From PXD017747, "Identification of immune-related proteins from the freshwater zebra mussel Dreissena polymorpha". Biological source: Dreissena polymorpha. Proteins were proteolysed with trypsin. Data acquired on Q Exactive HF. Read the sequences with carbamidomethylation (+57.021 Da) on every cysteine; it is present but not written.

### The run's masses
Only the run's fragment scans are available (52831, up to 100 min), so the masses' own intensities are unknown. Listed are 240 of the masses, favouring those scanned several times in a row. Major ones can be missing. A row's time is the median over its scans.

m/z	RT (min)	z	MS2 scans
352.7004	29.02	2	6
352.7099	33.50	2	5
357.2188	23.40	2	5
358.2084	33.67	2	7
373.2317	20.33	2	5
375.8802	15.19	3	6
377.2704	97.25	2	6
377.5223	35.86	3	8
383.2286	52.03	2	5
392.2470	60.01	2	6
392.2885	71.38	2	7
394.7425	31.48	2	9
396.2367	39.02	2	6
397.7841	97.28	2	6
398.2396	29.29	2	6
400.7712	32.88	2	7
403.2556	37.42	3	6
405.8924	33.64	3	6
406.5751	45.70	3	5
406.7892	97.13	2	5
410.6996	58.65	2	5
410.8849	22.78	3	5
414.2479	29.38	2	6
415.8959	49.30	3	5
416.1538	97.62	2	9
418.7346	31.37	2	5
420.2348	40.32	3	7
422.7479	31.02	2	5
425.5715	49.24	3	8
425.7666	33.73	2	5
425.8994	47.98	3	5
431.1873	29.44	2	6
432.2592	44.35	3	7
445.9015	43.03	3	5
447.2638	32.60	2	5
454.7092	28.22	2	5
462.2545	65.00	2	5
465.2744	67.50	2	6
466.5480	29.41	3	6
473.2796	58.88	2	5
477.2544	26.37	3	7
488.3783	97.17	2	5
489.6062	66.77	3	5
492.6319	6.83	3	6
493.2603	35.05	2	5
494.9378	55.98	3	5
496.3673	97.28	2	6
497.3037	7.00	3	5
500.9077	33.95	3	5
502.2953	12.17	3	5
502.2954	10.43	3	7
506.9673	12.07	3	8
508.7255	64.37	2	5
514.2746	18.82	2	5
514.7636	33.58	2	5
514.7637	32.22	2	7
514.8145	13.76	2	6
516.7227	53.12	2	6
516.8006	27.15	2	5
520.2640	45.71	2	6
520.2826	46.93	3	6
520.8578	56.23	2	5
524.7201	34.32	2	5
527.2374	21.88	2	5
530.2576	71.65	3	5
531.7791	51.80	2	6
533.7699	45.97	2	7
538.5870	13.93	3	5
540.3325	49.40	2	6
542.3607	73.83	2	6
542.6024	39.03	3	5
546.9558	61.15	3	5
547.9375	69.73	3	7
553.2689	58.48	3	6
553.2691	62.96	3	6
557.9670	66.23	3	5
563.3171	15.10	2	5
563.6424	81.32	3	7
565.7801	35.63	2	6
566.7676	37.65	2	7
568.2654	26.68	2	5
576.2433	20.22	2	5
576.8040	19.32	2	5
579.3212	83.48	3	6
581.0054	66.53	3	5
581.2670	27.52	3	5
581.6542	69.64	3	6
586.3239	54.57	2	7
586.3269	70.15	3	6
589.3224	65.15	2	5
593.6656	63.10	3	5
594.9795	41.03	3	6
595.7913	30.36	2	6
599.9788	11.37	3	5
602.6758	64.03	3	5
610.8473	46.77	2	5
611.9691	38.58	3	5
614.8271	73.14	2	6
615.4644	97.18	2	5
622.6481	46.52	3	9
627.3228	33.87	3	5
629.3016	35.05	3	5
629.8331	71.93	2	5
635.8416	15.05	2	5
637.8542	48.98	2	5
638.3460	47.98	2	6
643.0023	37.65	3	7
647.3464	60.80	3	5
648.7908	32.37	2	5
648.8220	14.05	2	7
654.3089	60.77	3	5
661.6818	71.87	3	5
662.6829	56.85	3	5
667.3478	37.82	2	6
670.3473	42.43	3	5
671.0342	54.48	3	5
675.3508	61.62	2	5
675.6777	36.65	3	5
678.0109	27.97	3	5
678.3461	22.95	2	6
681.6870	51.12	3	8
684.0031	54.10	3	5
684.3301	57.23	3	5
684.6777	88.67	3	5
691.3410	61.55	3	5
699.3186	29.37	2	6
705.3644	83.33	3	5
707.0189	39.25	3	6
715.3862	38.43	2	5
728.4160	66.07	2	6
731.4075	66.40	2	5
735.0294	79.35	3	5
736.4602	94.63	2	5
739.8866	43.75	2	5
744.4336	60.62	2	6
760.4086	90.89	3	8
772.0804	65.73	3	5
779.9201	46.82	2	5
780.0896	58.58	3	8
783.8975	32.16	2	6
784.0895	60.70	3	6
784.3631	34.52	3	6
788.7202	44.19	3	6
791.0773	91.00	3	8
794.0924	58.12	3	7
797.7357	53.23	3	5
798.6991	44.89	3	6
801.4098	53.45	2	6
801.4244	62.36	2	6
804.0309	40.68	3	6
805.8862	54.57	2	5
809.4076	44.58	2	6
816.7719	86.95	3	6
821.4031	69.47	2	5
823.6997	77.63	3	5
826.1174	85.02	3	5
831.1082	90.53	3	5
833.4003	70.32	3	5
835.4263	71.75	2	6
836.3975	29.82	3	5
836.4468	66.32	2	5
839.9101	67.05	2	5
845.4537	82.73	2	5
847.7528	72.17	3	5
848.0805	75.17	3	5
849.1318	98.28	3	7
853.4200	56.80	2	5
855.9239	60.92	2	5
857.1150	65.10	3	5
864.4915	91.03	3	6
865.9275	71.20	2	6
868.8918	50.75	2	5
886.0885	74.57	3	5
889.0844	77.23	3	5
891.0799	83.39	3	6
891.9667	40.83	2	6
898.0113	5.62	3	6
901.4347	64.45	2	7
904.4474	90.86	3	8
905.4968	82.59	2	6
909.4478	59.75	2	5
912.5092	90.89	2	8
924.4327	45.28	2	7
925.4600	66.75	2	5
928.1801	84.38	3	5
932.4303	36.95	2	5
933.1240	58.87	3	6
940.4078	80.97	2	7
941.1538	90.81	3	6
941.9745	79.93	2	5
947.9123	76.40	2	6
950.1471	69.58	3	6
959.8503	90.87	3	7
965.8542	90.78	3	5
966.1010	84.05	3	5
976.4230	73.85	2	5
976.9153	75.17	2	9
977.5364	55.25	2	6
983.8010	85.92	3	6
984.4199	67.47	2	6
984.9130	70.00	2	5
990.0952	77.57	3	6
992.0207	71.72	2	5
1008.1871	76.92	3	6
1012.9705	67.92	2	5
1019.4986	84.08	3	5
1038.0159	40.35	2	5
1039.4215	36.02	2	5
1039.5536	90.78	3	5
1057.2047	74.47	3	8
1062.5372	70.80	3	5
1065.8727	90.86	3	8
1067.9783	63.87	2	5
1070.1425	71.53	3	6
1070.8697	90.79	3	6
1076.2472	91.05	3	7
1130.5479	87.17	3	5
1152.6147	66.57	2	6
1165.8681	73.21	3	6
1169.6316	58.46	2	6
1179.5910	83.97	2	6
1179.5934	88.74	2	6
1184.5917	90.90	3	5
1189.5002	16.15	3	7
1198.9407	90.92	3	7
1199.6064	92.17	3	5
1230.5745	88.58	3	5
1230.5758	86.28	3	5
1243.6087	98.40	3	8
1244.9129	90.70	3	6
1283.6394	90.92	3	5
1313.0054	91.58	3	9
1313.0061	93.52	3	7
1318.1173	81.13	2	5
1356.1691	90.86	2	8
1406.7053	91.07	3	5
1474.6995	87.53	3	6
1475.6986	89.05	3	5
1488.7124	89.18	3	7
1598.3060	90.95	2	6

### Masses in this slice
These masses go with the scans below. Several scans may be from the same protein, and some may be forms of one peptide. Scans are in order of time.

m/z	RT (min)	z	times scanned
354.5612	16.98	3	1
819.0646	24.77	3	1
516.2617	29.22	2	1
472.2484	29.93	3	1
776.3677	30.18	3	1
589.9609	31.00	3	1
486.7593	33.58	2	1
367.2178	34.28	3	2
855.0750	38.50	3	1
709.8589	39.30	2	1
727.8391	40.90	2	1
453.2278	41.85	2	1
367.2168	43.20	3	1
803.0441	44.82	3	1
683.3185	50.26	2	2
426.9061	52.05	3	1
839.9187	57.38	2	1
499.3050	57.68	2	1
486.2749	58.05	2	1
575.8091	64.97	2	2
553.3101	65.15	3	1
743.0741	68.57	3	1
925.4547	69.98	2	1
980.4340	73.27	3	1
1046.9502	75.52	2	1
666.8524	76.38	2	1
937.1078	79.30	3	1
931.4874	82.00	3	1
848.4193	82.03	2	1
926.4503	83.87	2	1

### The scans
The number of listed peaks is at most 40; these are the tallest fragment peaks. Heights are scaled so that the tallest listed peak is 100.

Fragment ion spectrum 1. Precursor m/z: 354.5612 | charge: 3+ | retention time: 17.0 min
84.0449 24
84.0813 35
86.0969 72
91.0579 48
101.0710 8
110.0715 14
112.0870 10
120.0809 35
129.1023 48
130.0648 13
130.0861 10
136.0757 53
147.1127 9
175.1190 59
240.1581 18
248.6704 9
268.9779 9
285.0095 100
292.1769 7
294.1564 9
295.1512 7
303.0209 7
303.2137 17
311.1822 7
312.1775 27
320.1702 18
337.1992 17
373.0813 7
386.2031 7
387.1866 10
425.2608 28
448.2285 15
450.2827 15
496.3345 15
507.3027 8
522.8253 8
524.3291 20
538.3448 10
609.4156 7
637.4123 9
Labelled peaks:
* 175.1190 = y1 +R
* 312.1775 = y2 +H
* 538.3448 = y4 +II
* 425.2608 = b3 +K[+43.0058]RP
* 524.3291 = b4 +V
* 637.4123 = b5 +I
* 295.1512 = y2-NH3
* 311.1822 = b2-NH3
* 507.3027 = b4-NH3
* 496.3345 = a4
* 609.4156 = a5
* 86.0969 = Imm-L/I
* 110.0715 = Imm-H
* 112.0870 = Imm-R-NH3
Putative peptide: K[+43.0058]RPVIIHR (more likely than not, 80%)

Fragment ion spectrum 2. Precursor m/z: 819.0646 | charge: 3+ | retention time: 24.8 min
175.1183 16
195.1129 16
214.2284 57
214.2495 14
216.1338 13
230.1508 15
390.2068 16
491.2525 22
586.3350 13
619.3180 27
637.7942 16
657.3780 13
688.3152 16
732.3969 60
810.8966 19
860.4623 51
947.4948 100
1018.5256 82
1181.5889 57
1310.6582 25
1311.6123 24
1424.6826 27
Labelled peaks:
* 175.1183 = y1 +R
* 390.2068 = y3 +TN
* 491.2525 = y4 +T
* 619.3180 = y5 +Q
* 732.3969 = y6 +L
* 860.4623 = y7 +Q
* 947.4948 = y8 +S
* 1018.5256 = y9 +A
* 1181.5889 = y10 +Y
* 1310.6582 = y11 +E
* 1424.6826 = y12 +N
* 230.1508 = b2 +KT
* 637.7942 = b11 2+
* 216.1338 = internal SK
Putative peptide: KTQEAEESKNEYASQLQTTNR (almost certain, 99%)

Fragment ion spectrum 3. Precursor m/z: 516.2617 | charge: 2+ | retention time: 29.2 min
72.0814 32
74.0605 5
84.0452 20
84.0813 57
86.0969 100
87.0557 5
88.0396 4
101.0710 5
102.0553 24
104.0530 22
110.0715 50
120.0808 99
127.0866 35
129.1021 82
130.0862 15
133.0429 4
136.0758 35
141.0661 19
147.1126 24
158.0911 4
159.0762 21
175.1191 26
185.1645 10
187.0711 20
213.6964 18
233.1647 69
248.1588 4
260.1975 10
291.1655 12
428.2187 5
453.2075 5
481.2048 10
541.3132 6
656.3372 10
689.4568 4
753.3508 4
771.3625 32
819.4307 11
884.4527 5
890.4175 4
Labelled peaks:
* 147.1126 = y1 +K
* 291.1655 = y3 +SG
* 428.2187 = y4 +H
* 541.3132 = y5 +L
* 656.3372 = y6 +D
* 771.3625 = y7 +D
* 884.4527 = y8 +I
* 129.1021 = y1-H2O
* 130.0862 = y1-NH3
* 753.3508 = y7-H2O
* 233.1647 = a2
* 453.2075 = internal DLHS
* 481.2048 = internal DDLH
* 84.0813 = Imm-K-NH3
* 86.0969 = Imm-L/I
* 88.0396 = Imm-D
* 110.0715 = Imm-H
* 120.0808 = Imm-F
Putative peptide: FIDDLHSGK (almost certain, 99%)

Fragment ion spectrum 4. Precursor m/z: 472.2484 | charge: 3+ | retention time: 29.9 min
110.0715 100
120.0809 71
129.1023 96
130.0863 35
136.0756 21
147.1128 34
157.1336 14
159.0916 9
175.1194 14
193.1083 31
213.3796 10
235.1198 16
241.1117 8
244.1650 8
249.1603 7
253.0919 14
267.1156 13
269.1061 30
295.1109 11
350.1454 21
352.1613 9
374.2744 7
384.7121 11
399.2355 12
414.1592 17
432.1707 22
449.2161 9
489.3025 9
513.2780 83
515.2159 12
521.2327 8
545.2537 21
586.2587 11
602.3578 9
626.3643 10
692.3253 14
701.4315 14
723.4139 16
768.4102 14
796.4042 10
Labelled peaks:
* 147.1128 = y1 +K
* 374.2744 = y3 +VK
* 489.3025 = y4 +D
* 626.3643 = y5 +H
* 723.4139 = y6 +P
* 269.1061 = b2 +HM
* 432.1707 = b3 +Y
* 545.2537 = b4 +L
* 692.3253 = b5 +F
* 521.2327 = b8 2+ +PHD
* 129.1023 = y1-H2O
* 130.0863 = y1-NH3
* 414.1592 = b3-H2O
* 241.1117 = a2
* 235.1198 = internal PH
* 253.0919 = internal HD
* 267.1156 = internal MY-CO
* 295.1109 = internal MY
* 350.1454 = internal PHD
* 352.1613 = internal HDV
* 449.2161 = internal PHDV
* 110.0715 = Imm-H
* 120.0809 = Imm-F
* 136.0756 = Imm-Y
Putative peptide: HMYLFPHDVKK (almost certain, 99%)

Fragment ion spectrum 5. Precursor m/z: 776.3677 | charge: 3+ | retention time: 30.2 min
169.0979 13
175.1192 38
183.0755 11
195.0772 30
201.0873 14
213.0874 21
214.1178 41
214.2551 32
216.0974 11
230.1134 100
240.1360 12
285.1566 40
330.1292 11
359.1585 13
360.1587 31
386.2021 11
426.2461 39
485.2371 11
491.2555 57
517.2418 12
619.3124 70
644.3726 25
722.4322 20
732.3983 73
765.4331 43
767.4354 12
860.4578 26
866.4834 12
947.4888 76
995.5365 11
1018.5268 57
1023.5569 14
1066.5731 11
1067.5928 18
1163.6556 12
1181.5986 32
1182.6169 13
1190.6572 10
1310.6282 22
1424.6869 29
Relative to scan 2, the neutral mass is about 128.09 Da lighter. Recurring here: that scan's y4, y5, y6, y7, y8, y9, y10 and y12.
Labelled peaks:
* 175.1192 = y1 +R
* 491.2555 = y4 +TTN
* 619.3124 = y5 +Q
* 732.3983 = y6 +L
* 860.4578 = y7 +Q
* 947.4888 = y8 +S
* 1018.5268 = y9 +A
* 1181.5986 = y10 +Y
* 1310.6282 = y11 +E
* 1424.6869 = y12 +N
* 230.1134 = b2 +TQ
* 359.1585 = b3 +E
* 213.0874 = b2-NH3
* 183.0755 = internal EA-H2O
* 201.0873 = internal EA
* 216.0974 = internal SQ
* 330.1292 = internal EAE
Putative peptide: TQEAEESKNEYASQLQTTNR (highly likely, 90%)

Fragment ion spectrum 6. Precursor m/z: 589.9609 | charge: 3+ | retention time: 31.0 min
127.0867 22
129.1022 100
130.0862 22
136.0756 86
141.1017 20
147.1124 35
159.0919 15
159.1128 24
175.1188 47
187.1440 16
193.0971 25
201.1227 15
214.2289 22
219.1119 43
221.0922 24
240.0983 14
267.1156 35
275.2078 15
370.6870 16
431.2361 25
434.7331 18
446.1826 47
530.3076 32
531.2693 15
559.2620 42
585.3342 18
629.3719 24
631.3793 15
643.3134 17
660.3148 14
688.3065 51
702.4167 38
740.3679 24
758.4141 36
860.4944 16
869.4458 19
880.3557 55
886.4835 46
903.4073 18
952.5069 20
Labelled peaks:
* 147.1124 = y1 +K
* 275.2078 = y2 +K
* 631.3793 = y5 +NEL
* 702.4167 = y6 +A
* 952.5069 = y8 +SY
* 446.1826 = b3 +RCE
* 559.2620 = b4 +I
* 688.3065 = b5 +E
* 903.4073 = b7 +QS
* 129.1022 = y1-H2O
* 130.0862 = y1-NH3
* 531.2693 = a4
* 660.3148 = a5
* 136.0756 = Imm-Y
Putative peptide: RCEIEQSYANELKK (almost certain, 99%)

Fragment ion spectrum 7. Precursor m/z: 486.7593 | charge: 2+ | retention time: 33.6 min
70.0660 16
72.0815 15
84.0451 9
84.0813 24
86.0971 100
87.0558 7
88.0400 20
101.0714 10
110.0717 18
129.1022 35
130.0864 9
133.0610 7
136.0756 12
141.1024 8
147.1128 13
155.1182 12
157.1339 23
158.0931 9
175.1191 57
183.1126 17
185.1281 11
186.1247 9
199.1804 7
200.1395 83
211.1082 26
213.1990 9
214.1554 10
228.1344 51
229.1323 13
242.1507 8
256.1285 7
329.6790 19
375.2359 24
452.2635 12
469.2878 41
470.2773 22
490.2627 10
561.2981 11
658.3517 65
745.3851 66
Labelled peaks:
* 175.1191 = y1 +R
* 375.2359 = y3 +VT
* 490.2627 = y4 +D
* 561.2981 = y5 +A
* 658.3517 = y6 +P
* 329.6790 = y6 2+
* 745.3851 = y7 +S
* 228.1344 = b2 +NL
* 158.0931 = y1-NH3
* 211.1082 = b2-NH3
* 87.0558 = a1
* 200.1395 = a2
* 256.1285 = internal SPA
* 70.0660 = Imm-P
* 72.0815 = Imm-V
* 86.0971 = Imm-L/I
* 88.0400 = Imm-D
Putative peptide: NLSPADVTR (almost certain, 99%)

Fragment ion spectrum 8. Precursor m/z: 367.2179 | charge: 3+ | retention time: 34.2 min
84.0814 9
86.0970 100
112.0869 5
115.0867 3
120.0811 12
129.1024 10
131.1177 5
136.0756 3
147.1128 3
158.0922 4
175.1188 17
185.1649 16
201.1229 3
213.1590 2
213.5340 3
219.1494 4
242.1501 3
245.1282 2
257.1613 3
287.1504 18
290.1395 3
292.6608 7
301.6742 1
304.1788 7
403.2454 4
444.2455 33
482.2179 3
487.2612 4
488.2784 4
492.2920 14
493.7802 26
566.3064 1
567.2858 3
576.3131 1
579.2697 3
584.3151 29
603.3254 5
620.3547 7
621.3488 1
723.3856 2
Labelled peaks:
* 175.1188 = y1 +R
* 487.2612 = y4 +PNT
* 584.3151 = y5 +P
* 292.6608 = y5 2+
* 444.2455 = y7 2+ +FR
* 493.7802 = y8 2+ +V
* 213.1590 = b2 +IV
* 158.0922 = y1-NH3
* 566.3064 = y5-H2O
* 567.2858 = y5-NH3
* 723.3856 = y6-NH3
* 185.1649 = a2
* 304.1788 = internal FR
* 403.2454 = internal VFR
* 86.0970 = Imm-L/I
* 112.0869 = Imm-R-NH3
* 120.0811 = Imm-F
Putative peptide: IVFRPPNTR (almost certain, 99%)

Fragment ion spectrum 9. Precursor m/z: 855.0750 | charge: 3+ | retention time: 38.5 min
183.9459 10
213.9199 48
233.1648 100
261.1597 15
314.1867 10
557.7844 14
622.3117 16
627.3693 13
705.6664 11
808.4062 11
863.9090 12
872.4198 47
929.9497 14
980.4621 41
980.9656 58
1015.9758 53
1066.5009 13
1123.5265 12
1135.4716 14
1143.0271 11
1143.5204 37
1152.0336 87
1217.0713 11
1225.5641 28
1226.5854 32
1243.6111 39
Labelled peaks:
* 627.3693 = y5
* 314.1867 = y5 2+
* 557.7844 = y9 2+
* 1243.6111 = y10 +E
* 622.3117 = y10 2+
* 872.4198 = y14 2+
* 929.9497 = y15 2+ +D
* 980.4621 = y16 2+ +T
* 1015.9758 = y17 2+ +A
* 1066.5009 = y18 2+ +T
* 1123.5265 = y19 2+ +N
* 1152.0336 = y20 2+ +G
* 1225.5641 = y21 2+ +F
* 261.1597 = b2 +IF
* 1226.5854 = y10-NH3
* 863.9090 = y14-NH3 2+
* 1143.0271 = y20-H2O 2+
* 1143.5204 = y20-NH3 2+
* 1217.0713 = y21-NH3 2+
* 233.1648 = a2
* 980.9656 = y16 2+ isotope
Putative peptide: IFGNTATDEQKDEFPNEPAQRR (almost certain, 99%)

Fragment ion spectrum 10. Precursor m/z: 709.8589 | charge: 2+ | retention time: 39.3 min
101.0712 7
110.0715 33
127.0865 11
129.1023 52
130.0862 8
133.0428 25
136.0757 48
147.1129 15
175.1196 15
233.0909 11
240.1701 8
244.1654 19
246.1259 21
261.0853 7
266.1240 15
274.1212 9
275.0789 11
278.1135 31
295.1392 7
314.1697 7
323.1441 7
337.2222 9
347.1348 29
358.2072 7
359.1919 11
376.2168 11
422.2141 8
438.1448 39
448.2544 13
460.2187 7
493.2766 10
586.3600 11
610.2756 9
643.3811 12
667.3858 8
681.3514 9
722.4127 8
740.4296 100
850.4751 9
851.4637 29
Labelled peaks:
* 147.1129 = y1 +K
* 376.2168 = y3 +QT
* 586.3600 = y5 +PI
* 643.3811 = y6 +G
* 740.4296 = y7 +P
* 278.1135 = b2 +YN
* 438.1448 = b3 +C
* 129.1023 = y1-H2O
* 130.0862 = y1-NH3
* 358.2072 = y3-H2O
* 359.1919 = y3-NH3
* 722.4127 = y7-H2O
* 850.4751 = y8-H2O
* 851.4637 = y8-NH3
* 261.0853 = b2-NH3
* 246.1259 = internal CI-CO
* 274.1212 = internal CI
* 275.0789 = internal NC
* 493.2766 = internal PGPIQ
* 101.0712 = Imm-Q
* 133.0428 = Imm-C(cam)
* 136.0757 = Imm-Y
Putative peptide: YNCIQPGPIQTK (almost certain, 99%)

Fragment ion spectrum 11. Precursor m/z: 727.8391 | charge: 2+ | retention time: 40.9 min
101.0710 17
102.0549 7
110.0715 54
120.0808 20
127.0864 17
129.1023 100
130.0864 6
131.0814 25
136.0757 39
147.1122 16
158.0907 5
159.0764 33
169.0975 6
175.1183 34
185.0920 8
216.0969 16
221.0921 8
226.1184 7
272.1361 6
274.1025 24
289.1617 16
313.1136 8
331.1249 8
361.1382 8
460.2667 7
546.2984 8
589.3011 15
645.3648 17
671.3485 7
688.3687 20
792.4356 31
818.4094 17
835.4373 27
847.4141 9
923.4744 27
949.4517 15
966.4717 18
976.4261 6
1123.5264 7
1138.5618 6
Labelled peaks:
* 175.1183 = y1 +R
* 289.1617 = y2 +N
* 460.2667 = y3 +K[+43.0058]
* 589.3011 = y4 +E
* 688.3687 = y5 +V
* 835.4373 = y6 +F
* 966.4717 = y7 +M
* 159.0764 = b2 +SA
* 274.1025 = b3 +D
* 361.1382 = b4 +S
* 158.0907 = y1-NH3
* 272.1361 = y2-NH3
* 671.3485 = y5-NH3
* 818.4094 = y6-NH3
* 949.4517 = y7-NH3
* 131.0814 = a2
* 216.0969 = internal SQ
* 313.1136 = internal DSQ-H2O
* 331.1249 = internal DSQ
* 101.0710 = Imm-Q
* 102.0549 = Imm-E
* 120.0808 = Imm-F
Putative peptide: SADSQMFVEK[+43.0058]NR (highly likely, 90%)

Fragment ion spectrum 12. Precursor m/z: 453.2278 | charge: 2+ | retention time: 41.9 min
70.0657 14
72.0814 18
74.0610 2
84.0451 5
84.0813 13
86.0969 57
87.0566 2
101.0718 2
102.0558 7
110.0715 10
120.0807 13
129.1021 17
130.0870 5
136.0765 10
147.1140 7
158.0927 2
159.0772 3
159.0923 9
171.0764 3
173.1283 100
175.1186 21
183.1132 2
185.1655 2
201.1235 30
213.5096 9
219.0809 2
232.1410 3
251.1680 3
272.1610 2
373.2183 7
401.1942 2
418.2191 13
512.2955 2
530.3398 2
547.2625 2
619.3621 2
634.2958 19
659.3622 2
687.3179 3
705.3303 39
Labelled peaks:
* 175.1186 = y1 +R
* 232.1410 = y2 +G
* 418.2191 = y3 +W
* 547.2625 = y4 +E
* 634.2958 = y5 +S
* 705.3303 = y6 +A
* 201.1235 = b2 +SL
* 272.1610 = b3 +A
* 158.0927 = y1-NH3
* 401.1942 = y3-NH3
* 687.3179 = y6-H2O
* 183.1132 = b2-H2O
* 173.1283 = a2
* 159.0772 = internal AS
* 84.0451 = Imm-E-H2O
* 86.0969 = Imm-L/I
* 102.0558 = Imm-E
* 159.0923 = Imm-W
Putative peptide: SLASEWGR (almost certain, 99%)

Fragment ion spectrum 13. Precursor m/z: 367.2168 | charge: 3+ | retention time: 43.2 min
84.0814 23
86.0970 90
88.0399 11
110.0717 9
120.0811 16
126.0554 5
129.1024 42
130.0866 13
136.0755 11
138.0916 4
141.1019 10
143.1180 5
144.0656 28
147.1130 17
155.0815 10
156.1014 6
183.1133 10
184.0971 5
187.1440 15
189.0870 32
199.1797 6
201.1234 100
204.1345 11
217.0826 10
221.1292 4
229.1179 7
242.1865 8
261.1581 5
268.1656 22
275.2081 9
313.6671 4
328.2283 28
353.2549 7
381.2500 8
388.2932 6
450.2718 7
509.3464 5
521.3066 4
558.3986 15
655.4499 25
Labelled peaks:
* 147.1130 = y1 +K
* 275.2081 = y2 +K
* 388.2932 = y3 +L
* 558.3986 = y5 +GL
* 655.4499 = y6 +P
* 328.2283 = y6 2+
* 229.1179 = b2 +DL
* 129.1024 = y1-H2O
* 130.0866 = y1-NH3
* 88.0399 = a1
* 201.1234 = a2
* 155.0815 = internal PG
* 189.0870 = internal DT-CO
* 217.0826 = internal DT
* 242.1865 = internal LK
* 268.1656 = internal PGL
* 381.2500 = internal PGLL
* 509.3464 = internal PGLLK
* 84.0814 = Imm-K-NH3
* 86.0970 = Imm-L/I
Putative peptide: DLDTPGLLKK (almost certain, 99%)

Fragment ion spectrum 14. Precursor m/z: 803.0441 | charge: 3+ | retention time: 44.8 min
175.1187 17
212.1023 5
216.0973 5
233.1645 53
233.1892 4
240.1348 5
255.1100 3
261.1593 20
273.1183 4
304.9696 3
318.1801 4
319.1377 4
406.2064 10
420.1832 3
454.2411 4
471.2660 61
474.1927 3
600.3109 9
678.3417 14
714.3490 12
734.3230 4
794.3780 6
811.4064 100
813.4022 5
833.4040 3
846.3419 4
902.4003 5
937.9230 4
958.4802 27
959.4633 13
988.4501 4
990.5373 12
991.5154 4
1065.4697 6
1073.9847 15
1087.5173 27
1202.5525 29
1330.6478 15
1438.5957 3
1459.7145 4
Against scan 9, the neutral mass is about 156.09 Da lighter. Recurring here: that scan's b2. Moved by the same mass, divided by the ion's charge: scan 9's y5 to 471.2660 (y4 here), y10 to 1087.5173 (y9 here), y14 2+ to 794.3780 (y13 2+ here), y16 2+ to 902.4003 (y15 2+ here), y17 2+ to 937.9230 (y16 2+ here).
Labelled peaks:
* 175.1187 = y1 +R
* 471.2660 = y4 +PAQ
* 600.3109 = y5 +E
* 714.3490 = y6 +N
* 811.4064 = y7 +P
* 406.2064 = y7 2+
* 958.4802 = y8 +F
* 1087.5173 = y9 +E
* 1202.5525 = y10 +D
* 1330.6478 = y11 +K
* 794.3780 = y13 2+ +EQ
* 902.4003 = y15 2+ +TD
* 937.9230 = y16 2+ +A
* 988.4501 = y17 2+ +T
* 1073.9847 = y19 2+ +GN
* 261.1593 = b2 +IF
* 318.1801 = b3 +G
* 454.2411 = y4-NH3
* 1065.4697 = y19-NH3 2+
* 233.1645 = a2
* 212.1023 = internal PN
* 216.0973 = internal NT
* 255.1100 = internal GNT-H2O
* 273.1183 = internal GNT
* 319.1377 = internal FGN
Putative peptide: IFGNTATDEQKDEFPNEPAQR (almost certain, 99%)

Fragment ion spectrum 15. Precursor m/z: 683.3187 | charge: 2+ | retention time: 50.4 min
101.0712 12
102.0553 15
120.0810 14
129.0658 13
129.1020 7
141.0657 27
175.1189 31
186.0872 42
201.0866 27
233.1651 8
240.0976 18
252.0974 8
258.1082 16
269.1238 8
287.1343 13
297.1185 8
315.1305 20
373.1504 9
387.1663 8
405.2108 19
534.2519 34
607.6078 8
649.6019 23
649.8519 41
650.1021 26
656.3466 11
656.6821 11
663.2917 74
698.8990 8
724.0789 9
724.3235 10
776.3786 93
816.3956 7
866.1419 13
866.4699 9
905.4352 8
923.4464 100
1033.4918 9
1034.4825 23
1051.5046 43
Labelled peaks: -
Putative peptide: no reliable match

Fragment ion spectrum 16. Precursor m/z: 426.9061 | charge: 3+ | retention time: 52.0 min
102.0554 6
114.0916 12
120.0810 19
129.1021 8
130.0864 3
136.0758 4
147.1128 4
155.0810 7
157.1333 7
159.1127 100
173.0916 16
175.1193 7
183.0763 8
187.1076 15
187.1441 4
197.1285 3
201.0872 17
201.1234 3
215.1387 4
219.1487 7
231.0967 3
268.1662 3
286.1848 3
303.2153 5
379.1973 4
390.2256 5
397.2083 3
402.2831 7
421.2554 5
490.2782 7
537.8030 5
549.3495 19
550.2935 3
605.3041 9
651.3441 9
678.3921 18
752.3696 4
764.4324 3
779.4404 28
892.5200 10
Labelled peaks:
* 147.1128 = y1 +K
* 303.2153 = y2 +R
* 402.2831 = y3 +V
* 549.3495 = y4 +F
* 678.3921 = y5 +E
* 779.4404 = y6 +T
* 390.2256 = y6 2+
* 892.5200 = y7 +L
* 187.1076 = b2 +SV
* 129.1021 = y1-H2O
* 130.0864 = y1-NH3
* 286.1848 = y2-NH3
* 537.8030 = y9-H2O 2+
* 159.1127 = a2
* 173.0916 = internal EA-CO
* 183.0763 = internal EA-H2O
* 187.1441 = internal LT-CO
* 197.1285 = internal LT-H2O
* 201.0872 = internal EA
* 215.1387 = internal LT
* 231.0967 = internal TE
* 102.0554 = Imm-E
* 120.0810 = Imm-F
Putative peptide: SVEALTEFVRK (almost certain, 99%)

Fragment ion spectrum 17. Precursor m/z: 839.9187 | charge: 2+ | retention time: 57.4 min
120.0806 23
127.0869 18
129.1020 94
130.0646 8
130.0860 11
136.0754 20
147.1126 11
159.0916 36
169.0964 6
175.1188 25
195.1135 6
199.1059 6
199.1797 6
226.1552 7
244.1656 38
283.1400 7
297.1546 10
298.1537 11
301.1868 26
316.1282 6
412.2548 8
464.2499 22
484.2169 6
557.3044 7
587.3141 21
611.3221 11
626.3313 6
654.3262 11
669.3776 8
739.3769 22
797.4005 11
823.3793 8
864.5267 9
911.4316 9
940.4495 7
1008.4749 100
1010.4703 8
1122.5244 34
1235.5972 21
Labelled peaks:
* 147.1126 = y1 +K
* 244.1656 = y2 +P
* 301.1868 = y3 +G
* 464.2499 = y4 +Y
* 611.3221 = y5 +F
* 739.3769 = y7 +GA
* 911.4316 = y9 +GD
* 1008.4749 = y10 +P
* 1122.5244 = y11 +N
* 1235.5972 = y12 +L
* 557.3044 = b4
* 940.4495 = b8
* 129.1020 = y1-H2O
* 130.0860 = y1-NH3
* 226.1552 = y2-H2O
* 298.1537 = b2-NH3
* 654.3262 = b5-NH3
* 316.1282 = internal WE
* 120.0806 = Imm-F
* 136.0754 = Imm-Y
* 159.0916 = Imm-W
Putative peptide: KWELNPGDGAFYGPK (almost certain, 99%)

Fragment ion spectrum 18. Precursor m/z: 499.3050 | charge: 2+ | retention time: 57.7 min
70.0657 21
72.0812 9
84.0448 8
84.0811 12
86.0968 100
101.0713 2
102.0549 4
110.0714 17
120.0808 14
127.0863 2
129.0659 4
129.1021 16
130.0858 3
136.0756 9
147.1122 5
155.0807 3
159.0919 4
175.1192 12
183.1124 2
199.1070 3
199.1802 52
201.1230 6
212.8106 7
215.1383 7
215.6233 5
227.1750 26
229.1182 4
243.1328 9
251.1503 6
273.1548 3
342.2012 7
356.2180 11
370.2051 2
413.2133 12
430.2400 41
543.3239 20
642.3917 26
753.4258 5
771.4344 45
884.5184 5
Labelled peaks:
* 175.1192 = y1 +R
* 430.2400 = y4 +PTG
* 215.6233 = y4 2+
* 543.3239 = y5 +L
* 642.3917 = y6 +V
* 771.4344 = y7 +E
* 884.5184 = y8 +L
* 227.1750 = b2 +LL
* 356.2180 = b3 +E
* 413.2133 = y4-NH3
* 753.4258 = y7-H2O
* 199.1802 = a2
* 199.1070 = internal PT
* 201.1230 = internal EV-CO
* 215.1383 = internal LE-CO
* 229.1182 = internal EV
* 243.1328 = internal LE
* 342.2012 = internal LEV
* 70.0657 = Imm-P
* 72.0812 = Imm-V
* 84.0448 = Imm-E-H2O
* 86.0968 = Imm-L/I
* 102.0549 = Imm-E
Putative peptide: LLEVLPTGR (almost certain, 99%)

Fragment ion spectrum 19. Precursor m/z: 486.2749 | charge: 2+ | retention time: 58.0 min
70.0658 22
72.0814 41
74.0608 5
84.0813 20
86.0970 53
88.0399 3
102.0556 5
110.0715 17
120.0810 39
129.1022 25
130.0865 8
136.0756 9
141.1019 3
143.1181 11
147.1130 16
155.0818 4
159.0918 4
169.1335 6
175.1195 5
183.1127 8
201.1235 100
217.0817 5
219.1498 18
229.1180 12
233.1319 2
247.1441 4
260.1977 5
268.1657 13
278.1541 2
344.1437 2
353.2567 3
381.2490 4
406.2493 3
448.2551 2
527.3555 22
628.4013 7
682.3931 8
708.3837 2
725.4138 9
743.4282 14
Relative to scan 13, the neutral mass is about 128.09 Da lighter. Recurring here: that scan's b2 and y1. Shifted by that mass: scan 13's y3 to 260.1977 (y2 here), y6 to 527.3555 (y5 here).
Labelled peaks:
* 147.1130 = y1 +K
* 260.1977 = y2 +L
* 527.3555 = y5 +PGL
* 628.4013 = y6 +T
* 743.4282 = y7 +D
* 229.1180 = b2 +DL
* 344.1437 = b3 +D
* 129.1022 = y1-H2O
* 130.0865 = y1-NH3
* 725.4138 = y7-H2O
* 88.0399 = a1
* 201.1235 = a2
* 155.0818 = internal PG
* 217.0817 = internal DT
* 268.1657 = internal PGL
* 381.2490 = internal PGLL
* 70.0658 = Imm-P
* 74.0608 = Imm-T
* 84.0813 = Imm-K-NH3
* 86.0970 = Imm-L/I
Putative peptide: DLDTPGLLK (almost certain, 98%)

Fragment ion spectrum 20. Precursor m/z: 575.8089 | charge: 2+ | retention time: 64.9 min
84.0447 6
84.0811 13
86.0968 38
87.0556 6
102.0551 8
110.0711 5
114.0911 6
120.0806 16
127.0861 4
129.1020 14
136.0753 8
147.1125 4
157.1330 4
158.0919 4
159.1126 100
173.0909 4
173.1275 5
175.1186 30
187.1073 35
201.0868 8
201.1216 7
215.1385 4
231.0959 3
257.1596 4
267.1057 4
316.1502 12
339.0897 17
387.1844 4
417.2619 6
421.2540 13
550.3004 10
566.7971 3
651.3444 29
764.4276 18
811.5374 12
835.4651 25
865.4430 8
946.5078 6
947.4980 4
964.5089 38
Compared with scan 16, this peptide measures about 128.09 Da lighter. Recurring here: scan 16's b2. Moved by the same mass: that scan's y2 to 175.1186 (y1 here), y4 to 421.2540 (y3 here), y5 to 550.3004 (y4 here), y6 to 651.3444 (y5 here), y7 to 764.4276 (y6 here).
Labelled peaks:
* 175.1186 = y1 +R
* 421.2540 = y3 +FV
* 550.3004 = y4 +E
* 651.3444 = y5 +T
* 764.4276 = y6 +L
* 835.4651 = y7 +A
* 964.5089 = y8 +E
* 187.1073 = b2 +SV
* 316.1502 = b3 +E
* 387.1844 = b4 +A
* 158.0919 = y1-NH3
* 257.1596 = y2-NH3
* 159.1126 = a2
* 566.7971 = precursor-H2O 2+
* 173.0909 = internal EA-CO
* 201.0868 = internal EA
* 215.1385 = internal LT
* 231.0959 = internal TE
* 84.0447 = Imm-E-H2O
* 86.0968 = Imm-L/I
* 102.0551 = Imm-E
* 120.0806 = Imm-F
Putative peptide: SVEALTEFVR (almost certain, 99%)

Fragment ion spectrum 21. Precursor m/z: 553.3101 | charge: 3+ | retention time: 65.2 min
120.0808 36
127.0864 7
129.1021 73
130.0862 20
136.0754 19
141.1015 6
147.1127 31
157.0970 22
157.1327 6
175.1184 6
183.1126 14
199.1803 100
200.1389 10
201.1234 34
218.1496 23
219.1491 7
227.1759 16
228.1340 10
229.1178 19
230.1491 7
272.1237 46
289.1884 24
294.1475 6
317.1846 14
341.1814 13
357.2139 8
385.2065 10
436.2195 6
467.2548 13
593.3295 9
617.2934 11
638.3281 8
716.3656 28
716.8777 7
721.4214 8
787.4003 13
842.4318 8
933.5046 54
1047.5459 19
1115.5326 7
Labelled peaks:
* 147.1127 = y1 +K
* 218.1496 = y2 +A
* 593.3295 = y5 +FEV
* 721.4214 = y6 +K
* 933.5046 = y8 +PD
* 467.2548 = y8 2+
* 1047.5459 = y9 +N
* 638.3281 = y11 2+ +DL
* 227.1759 = b2 +II
* 129.1021 = y1-H2O
* 130.0862 = y1-NH3
* 200.1389 = y2-H2O
* 201.1234 = y2-NH3
* 199.1803 = a2
* 157.0970 = internal GV
* 228.1340 = internal LN
* 229.1178 = internal DL
* 272.1237 = internal GVD
* 341.1814 = internal PDK
* 385.2065 = internal IGVD
* 617.2934 = internal PDKFE
* 716.3656 = internal PDKFEV
* 120.0808 = Imm-F
Putative peptide: IIGVDLNPDKFEVAK (almost certain, 99%)

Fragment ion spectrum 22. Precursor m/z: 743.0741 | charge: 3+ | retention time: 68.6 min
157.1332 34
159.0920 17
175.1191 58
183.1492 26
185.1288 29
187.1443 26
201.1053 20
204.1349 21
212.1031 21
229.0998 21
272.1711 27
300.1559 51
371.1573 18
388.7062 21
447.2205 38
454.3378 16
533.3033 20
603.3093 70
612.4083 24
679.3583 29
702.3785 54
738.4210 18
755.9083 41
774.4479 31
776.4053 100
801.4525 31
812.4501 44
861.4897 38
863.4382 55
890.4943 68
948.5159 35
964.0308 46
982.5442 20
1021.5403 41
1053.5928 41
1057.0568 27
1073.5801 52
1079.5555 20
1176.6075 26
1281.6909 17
Labelled peaks:
* 175.1191 = y1 +R
* 533.3033 = y5
* 774.4479 = y8 +GAL
* 755.9083 = y14 2+
* 812.4501 = y15 2+ +L
* 890.4943 = y17 2+ +GV
* 964.0308 = y18 2+ +F
* 1021.5403 = y19 2+ +D
* 1057.0568 = y20 2+ +A
* 185.1288 = b2 +LA
* 300.1559 = b3 +D
* 447.2205 = b4 +F
* 603.3093 = b6 +GV
* 157.1332 = a2
Putative peptide: LADFGVLHRNELSGALSGLTR picked at isotope +1 (almost certain, 99%)

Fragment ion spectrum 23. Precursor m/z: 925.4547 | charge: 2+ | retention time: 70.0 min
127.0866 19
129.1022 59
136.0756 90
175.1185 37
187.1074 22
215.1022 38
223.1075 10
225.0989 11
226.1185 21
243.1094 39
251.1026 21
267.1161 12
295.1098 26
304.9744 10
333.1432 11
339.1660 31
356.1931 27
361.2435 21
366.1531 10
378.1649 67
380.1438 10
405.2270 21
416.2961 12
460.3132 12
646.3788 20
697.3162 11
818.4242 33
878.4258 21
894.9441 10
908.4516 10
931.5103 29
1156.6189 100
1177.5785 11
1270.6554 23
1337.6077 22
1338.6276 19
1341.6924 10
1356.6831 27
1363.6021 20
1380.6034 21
Labelled peaks:
* 361.2435 = y3 +LTK
* 460.3132 = y4 +V
* 646.3788 = y6 +AD
* 818.4242 = y8 +GD
* 931.5103 = y9 +L
* 1156.6189 = y11 +PQ
* 1270.6554 = y12 +N
* 1341.6924 = y13 +A
* 215.1022 = b2 +DV
* 378.1649 = b3 +Y
* 129.1022 = y1-H2O
* 187.1074 = a2
* 226.1185 = internal PQ
* 267.1161 = internal YM-CO
* 295.1098 = internal YM
* 136.0756 = Imm-Y
Putative peptide: DVYMANPQLGDADVLTK (almost certain, 99%)

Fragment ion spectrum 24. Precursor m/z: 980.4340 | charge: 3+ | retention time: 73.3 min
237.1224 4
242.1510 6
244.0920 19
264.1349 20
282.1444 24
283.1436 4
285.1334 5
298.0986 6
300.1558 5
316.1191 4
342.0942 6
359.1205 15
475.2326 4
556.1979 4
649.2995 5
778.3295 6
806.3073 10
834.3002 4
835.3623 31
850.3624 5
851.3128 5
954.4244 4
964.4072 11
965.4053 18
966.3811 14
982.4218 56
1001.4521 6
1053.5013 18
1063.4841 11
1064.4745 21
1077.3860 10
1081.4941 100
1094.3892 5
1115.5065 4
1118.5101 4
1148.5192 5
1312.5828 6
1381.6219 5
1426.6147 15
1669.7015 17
Labelled peaks:
* 649.2995 = b5
* 778.3295 = b6 +E
* 835.3623 = b7 +G
* 982.4218 = b8 +F
* 1081.4941 = b9 +V
* 1115.5065 = b18 2+
* 964.4072 = b8-H2O
* 965.4053 = b8-NH3
* 1063.4841 = b9-H2O
* 1064.4745 = b9-NH3
* 1053.5013 = a9
* 244.0920 = internal NE
* 282.1444 = internal PTT-H2O
* 285.1334 = internal HF
* 298.0986 = internal CH
* 300.1558 = internal PTT
* 359.1205 = internal DQD
Putative peptide: KYNNEEGFVPTTYIQ[+0.9840]CHFYDQDAV (about even, 55%); alternatively KYNNEEGFVPTTYIQCHFYDQ[+0.9840]DAV (less likely, 20%); alternatively KYNNEEGFVPTTYIQCHFYDQDAV picked at isotope +1 (less likely, 15%)
The extra dalton could be deamidation or an isotope peak.

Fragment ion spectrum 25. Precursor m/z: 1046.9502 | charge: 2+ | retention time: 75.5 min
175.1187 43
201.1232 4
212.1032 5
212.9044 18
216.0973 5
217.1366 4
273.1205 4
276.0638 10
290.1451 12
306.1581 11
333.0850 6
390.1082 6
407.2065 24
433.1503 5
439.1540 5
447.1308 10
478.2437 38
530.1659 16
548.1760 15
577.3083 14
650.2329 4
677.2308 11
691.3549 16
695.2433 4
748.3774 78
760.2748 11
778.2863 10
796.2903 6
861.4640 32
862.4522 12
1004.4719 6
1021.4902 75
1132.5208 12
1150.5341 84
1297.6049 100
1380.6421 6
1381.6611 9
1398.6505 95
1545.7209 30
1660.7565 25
Labelled peaks:
* 175.1187 = y1 +R
* 306.1581 = y2 +M
* 407.2065 = y3 +T
* 478.2437 = y4 +A
* 577.3083 = y5 +V
* 691.3549 = y6 +N
* 748.3774 = y7 +G
* 861.4640 = y8 +I
* 1021.4902 = y9 +C
* 1150.5341 = y10 +E
* 1297.6049 = y11 +F
* 1398.6505 = y12 +T
* 1545.7209 = y13 +F
* 1660.7565 = y14 +D
* 216.0973 = b3 +TGG
* 273.1205 = b4 +G
* 433.1503 = b5 +C
* 548.1760 = b6 +D
* 695.2433 = b7 +F
* 796.2903 = b8 +T
* 1004.4719 = y9-NH3
* 1132.5208 = y10-H2O
* 1380.6421 = y12-H2O
* 530.1659 = b6-H2O
* 677.2308 = b7-H2O
* 778.2863 = b8-H2O
* 276.0638 = internal CD
* 333.0850 = internal GCD
* 390.1082 = internal GGCD
Putative peptide: TGGGCDFTFECIGNVATMR (almost certain, 99%)

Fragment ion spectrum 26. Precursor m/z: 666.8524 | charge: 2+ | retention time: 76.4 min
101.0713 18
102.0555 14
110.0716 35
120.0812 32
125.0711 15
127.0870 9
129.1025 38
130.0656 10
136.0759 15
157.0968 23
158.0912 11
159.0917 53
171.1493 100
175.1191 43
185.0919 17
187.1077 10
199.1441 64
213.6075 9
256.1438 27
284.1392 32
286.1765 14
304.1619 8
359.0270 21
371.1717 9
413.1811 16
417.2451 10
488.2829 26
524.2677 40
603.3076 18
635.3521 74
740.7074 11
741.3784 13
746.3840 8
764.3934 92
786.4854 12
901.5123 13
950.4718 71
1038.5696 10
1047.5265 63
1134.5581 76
Labelled peaks:
* 175.1191 = y1 +R
* 304.1619 = y2 +E
* 417.2451 = y3 +I
* 488.2829 = y4 +A
* 635.3521 = y5 +F
* 764.3934 = y6 +E
* 950.4718 = y7 +W
* 1047.5265 = y8 +P
* 524.2677 = y8 2+
* 1134.5581 = y9 +S
* 199.1441 = b2 +VV
* 286.1765 = b3 +S
* 158.0912 = y1-NH3
* 746.3840 = y6-H2O
* 171.1493 = a2
* 157.0968 = internal SP-CO
* 185.0919 = internal SP
* 187.1077 = internal VS
* 256.1438 = internal PW-CO
* 284.1392 = internal PW
* 371.1717 = internal SPW
* 413.1811 = internal PWE
* 102.0555 = Imm-E
* 120.0812 = Imm-F
* 159.0917 = Imm-W
Putative peptide: VVSPWEFAIER (almost certain, 99%)

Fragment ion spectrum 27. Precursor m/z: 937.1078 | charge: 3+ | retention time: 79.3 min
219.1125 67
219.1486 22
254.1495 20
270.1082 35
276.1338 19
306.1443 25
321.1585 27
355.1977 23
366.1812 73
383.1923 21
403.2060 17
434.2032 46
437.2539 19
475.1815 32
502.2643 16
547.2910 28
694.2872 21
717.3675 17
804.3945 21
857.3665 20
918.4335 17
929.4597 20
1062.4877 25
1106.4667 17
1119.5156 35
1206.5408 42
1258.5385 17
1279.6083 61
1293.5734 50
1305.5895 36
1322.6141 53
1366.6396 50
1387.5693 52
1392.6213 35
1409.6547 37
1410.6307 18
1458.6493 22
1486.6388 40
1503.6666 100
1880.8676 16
Labelled peaks:
* 403.2060 = y3 +NNR
* 717.3675 = y6 +NSL
* 804.3945 = y7 +S
* 918.4335 = y8 +N
* 1062.4877 = y10 +GS
* 1119.5156 = y11 +G
* 1206.5408 = y12 +S
* 1293.5734 = y13 +S
* 1880.8676 = y18
* 306.1443 = b3 +TGF
* 434.2032 = b4 +Q
* 547.2910 = b5 +I
* 929.4597 = b9
* 1503.6666 = y15-H2O
* 270.1082 = internal PGD
* 383.1923 = internal IPGD
* 475.1815 = internal PFDD
Putative peptide: TGFQIPGDIPFDDLSSGGSNSNSLNNR (highly likely, 90%)

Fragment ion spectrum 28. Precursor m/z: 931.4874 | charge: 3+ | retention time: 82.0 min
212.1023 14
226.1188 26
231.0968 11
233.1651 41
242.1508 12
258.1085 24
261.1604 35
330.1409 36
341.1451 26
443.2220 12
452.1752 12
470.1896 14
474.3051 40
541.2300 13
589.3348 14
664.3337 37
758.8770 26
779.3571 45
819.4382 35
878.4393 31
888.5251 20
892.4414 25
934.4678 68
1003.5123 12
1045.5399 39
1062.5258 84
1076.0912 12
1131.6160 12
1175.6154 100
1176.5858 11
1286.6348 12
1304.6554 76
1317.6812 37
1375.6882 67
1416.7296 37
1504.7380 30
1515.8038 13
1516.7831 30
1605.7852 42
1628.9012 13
Labelled peaks:
* 1003.5123 = y10
* 1131.6160 = y11 +K
* 1317.6812 = y13 +GE
* 1416.7296 = y14 +V
* 1515.8038 = y15 +V
* 1628.9012 = y16 +L
* 1076.0912 = y20 2+
* 1175.6154 = y22 2+ +AQ
* 330.1409 = b3 +NSQ
* 443.2220 = b4 +L
Putative peptide: NSQLAQFN[+0.9840]FILVVGEKEVASGTANVR (highly likely, 85%); alternatively NSQLAQ[+0.9840]FNFILVVGEKEVASGTANVR (less likely, 5%)

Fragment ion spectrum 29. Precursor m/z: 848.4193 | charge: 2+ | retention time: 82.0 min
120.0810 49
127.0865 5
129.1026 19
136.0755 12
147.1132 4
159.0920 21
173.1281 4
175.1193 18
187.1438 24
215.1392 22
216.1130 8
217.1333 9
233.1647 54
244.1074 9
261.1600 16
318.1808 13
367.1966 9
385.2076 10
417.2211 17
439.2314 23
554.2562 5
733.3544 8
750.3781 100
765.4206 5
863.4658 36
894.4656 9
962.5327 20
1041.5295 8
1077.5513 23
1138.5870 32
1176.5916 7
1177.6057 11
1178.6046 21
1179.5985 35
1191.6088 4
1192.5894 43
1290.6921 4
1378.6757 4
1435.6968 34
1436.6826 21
Labelled peaks:
* 175.1193 = y1 +R
* 439.2314 = y3 +YT
* 554.2562 = y4 +D
* 750.3781 = y6 +PV
* 863.4658 = y7 +I
* 962.5327 = y8 +V
* 1077.5513 = y9 +D
* 1192.5894 = y10 +D
* 1378.6757 = y11 +W
* 1435.6968 = y12 +G
* 261.1600 = b2 +FI
* 318.1808 = b3 +G
* 733.3544 = y6-NH3
* 233.1647 = a2
* 216.1130 = internal GW-CO
* 244.1074 = internal GW
* 120.0810 = Imm-F
* 136.0755 = Imm-Y
* 159.0920 = Imm-W
Putative peptide: FIGWDDVIPVDYTR (almost certain, 99%)

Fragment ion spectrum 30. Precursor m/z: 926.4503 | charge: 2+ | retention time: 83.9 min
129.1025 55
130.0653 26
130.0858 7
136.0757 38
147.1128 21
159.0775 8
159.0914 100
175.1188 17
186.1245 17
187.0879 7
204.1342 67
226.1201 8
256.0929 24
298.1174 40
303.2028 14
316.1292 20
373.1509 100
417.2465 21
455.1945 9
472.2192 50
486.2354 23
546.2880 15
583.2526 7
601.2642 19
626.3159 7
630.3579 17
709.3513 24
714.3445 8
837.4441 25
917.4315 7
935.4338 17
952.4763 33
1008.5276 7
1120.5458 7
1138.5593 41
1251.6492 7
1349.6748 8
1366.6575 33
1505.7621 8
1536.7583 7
Labelled peaks:
* 147.1128 = y1 +K
* 204.1342 = y2 +G
* 303.2028 = y3 +V
* 417.2465 = y4 +N
* 546.2880 = y5 +E
* 709.3513 = y6 +Y
* 837.4441 = y7 +K
* 952.4763 = y8 +D
* 1138.5593 = y9 +W
* 1251.6492 = y10 +L
* 626.3159 = y10 2+
* 1366.6575 = y11 +D
* 1536.7583 = y13 +GL
* 316.1292 = b2 +[+42.0106]-SW
* 373.1509 = b3 +G
* 486.2354 = b4 +L
* 601.2642 = b5 +D
* 714.3445 = b6 +L
* 129.1025 = y1-H2O
* 130.0858 = y1-NH3
* 186.1245 = y2-H2O
* 1120.5458 = y9-H2O
* 298.1174 = b2-H2O
* 583.2526 = b5-H2O
* 472.2192 = internal WGLD
* 136.0757 = Imm-Y
* 159.0914 = Imm-W
Putative peptide: [+42.0106]-SWGLDLWDKYENVGK (almost certain, 99%)

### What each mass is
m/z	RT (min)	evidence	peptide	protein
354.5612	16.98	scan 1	K[+43.0058]RPVIIHR (uncertain)	threonine--tRNA ligase (A0A9D4DAY6), if the peptide is right
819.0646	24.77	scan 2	KTQEAEESKNEYASQLQTTNR	Formin-binding protein 1-like (A0A9D4FR11)
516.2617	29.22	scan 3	FIDDLHSGK	Thioredoxin domain-containing protein (A0A9D4DTL9)
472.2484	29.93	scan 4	HMYLFPHDVKK	Thioredoxin domain-containing protein (A0A9D4DTL9)
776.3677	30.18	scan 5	TQEAEESKNEYASQLQTTNR	Formin-binding protein 1-like (A0A9D4FR11)
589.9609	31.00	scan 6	RCEIEQSYANELKK	Formin-binding protein 1-like (A0A9D4FR11)
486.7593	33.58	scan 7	NLSPADVTR	Formin-binding protein 1-like (A0A9D4FR11)
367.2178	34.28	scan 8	IVFRPPNTR	Thioredoxin domain-containing protein (A0A9D4DTL9)
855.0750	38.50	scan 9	IFGNTATDEQKDEFPNEPAQRR	Formin-binding protein 1-like (A0A9D4FR11)
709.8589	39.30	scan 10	YNCIQPGPIQTK	2,4-dienoyl-CoA reductase, mitochondrial (A0A9D4DZC3)
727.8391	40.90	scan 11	SADSQMFVEK[+43.0058]NR	Formin-binding protein 1-like (A0A9D4FR11)
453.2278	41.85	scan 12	SLASEWGR	2,4-dienoyl-CoA reductase, mitochondrial (A0A9D4DZC3)
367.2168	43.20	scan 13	DLDTPGLLKK	Thioredoxin domain-containing protein (A0A9D4DTL9)
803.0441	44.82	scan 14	IFGNTATDEQKDEFPNEPAQR	Formin-binding protein 1-like (A0A9D4FR11)
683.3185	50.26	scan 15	no label	-
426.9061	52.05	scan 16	SVEALTEFVRK	Thioredoxin domain-containing protein (A0A9D4DTL9)
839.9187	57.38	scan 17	KWELNPGDGAFYGPK	threonine--tRNA ligase (A0A9D4DAY6)
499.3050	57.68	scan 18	LLEVLPTGR	2,4-dienoyl-CoA reductase, mitochondrial (A0A9D4DZC3)
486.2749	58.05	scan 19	DLDTPGLLK	Thioredoxin domain-containing protein (A0A9D4DTL9)
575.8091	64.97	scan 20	SVEALTEFVR	Thioredoxin domain-containing protein (A0A9D4DTL9)
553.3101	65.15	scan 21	IIGVDLNPDKFEVAK	S-(hydroxymethyl)glutathione dehydrogenase (A0A9D4M778)
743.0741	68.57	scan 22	LADFGVLHRNELSGALSGLTR picked at isotope +1	threonine--tRNA ligase (A0A9D4DAY6)
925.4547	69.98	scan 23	DVYMANPQLGDADVLTK	Formin-binding protein 1-like (A0A9D4FR11)
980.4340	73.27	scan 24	KYNNEEGFVPTTYIQ[+0.9840]CHFYDQDAV (uncertain)	Formin-binding protein 1-like (A0A9D4FR11)
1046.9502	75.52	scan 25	TGGGCDFTFECIGNVATMR	S-(hydroxymethyl)glutathione dehydrogenase (A0A9D4M778)
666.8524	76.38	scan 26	VVSPWEFAIER	Beta-lactamase-related domain-containing protein (A0A9D4LB03)
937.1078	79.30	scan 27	TGFQIPGDIPFDDLSSGGSNSNSLNNR	Formin-binding protein 1-like (A0A9D4FR11)
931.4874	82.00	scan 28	NSQLAQFN[+0.9840]FILVVGEKEVASGTANVR	threonine--tRNA ligase (A0A9D4DAY6)
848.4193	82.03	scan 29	FIGWDDVIPVDYTR	Gelsolin-like domain-containing protein (A0A9D4M8M8)
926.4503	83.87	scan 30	[+42.0106]-SWGLDLWDKYENVGK	Formin-binding protein 1-like (A0A9D4FR11)

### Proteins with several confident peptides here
- Scans 2, 5, 6, 7, 9, 11, 14, 23, 24, 27 and 30: 11 peptides of Formin-binding protein 1-like (DPMN_154553, A0A9D4FR11). These scans cover residues 2-16, 35-48, 177-197, 260-307, 334-355, 400-416 and 555-578 of its 578 residues.
- Scans 3, 4, 8, 13, 16, 19 and 20: 7 peptides of Thioredoxin domain-containing protein (DPMN_189484, A0A9D4DTL9). These scans cover residues 130-140, 212-220 and 331-360 of its 520 residues.
- Scans 10, 12 and 18: 3 peptides of 2,4-dienoyl-CoA reductase, mitochondrial (DPMN_170479, A0A9D4DZC3). These scans cover residues 173-180, 185-196 and 212-220 of its 285 residues.
- Scans 17, 22 and 28: 3 peptides of threonine--tRNA ligase (DPMN_048285, A0A9D4DAY6). These scans cover residues 408-428, 503-517 and 639-664 of its 703 residues. Scan 1 may belong here too.
- Scans 21 and 25: 2 peptides of S-(hydroxymethyl)glutathione dehydrogenase (DPMN_032745, A0A9D4M778). These scans cover residues 221-235 and 260-278 of its 377 residues.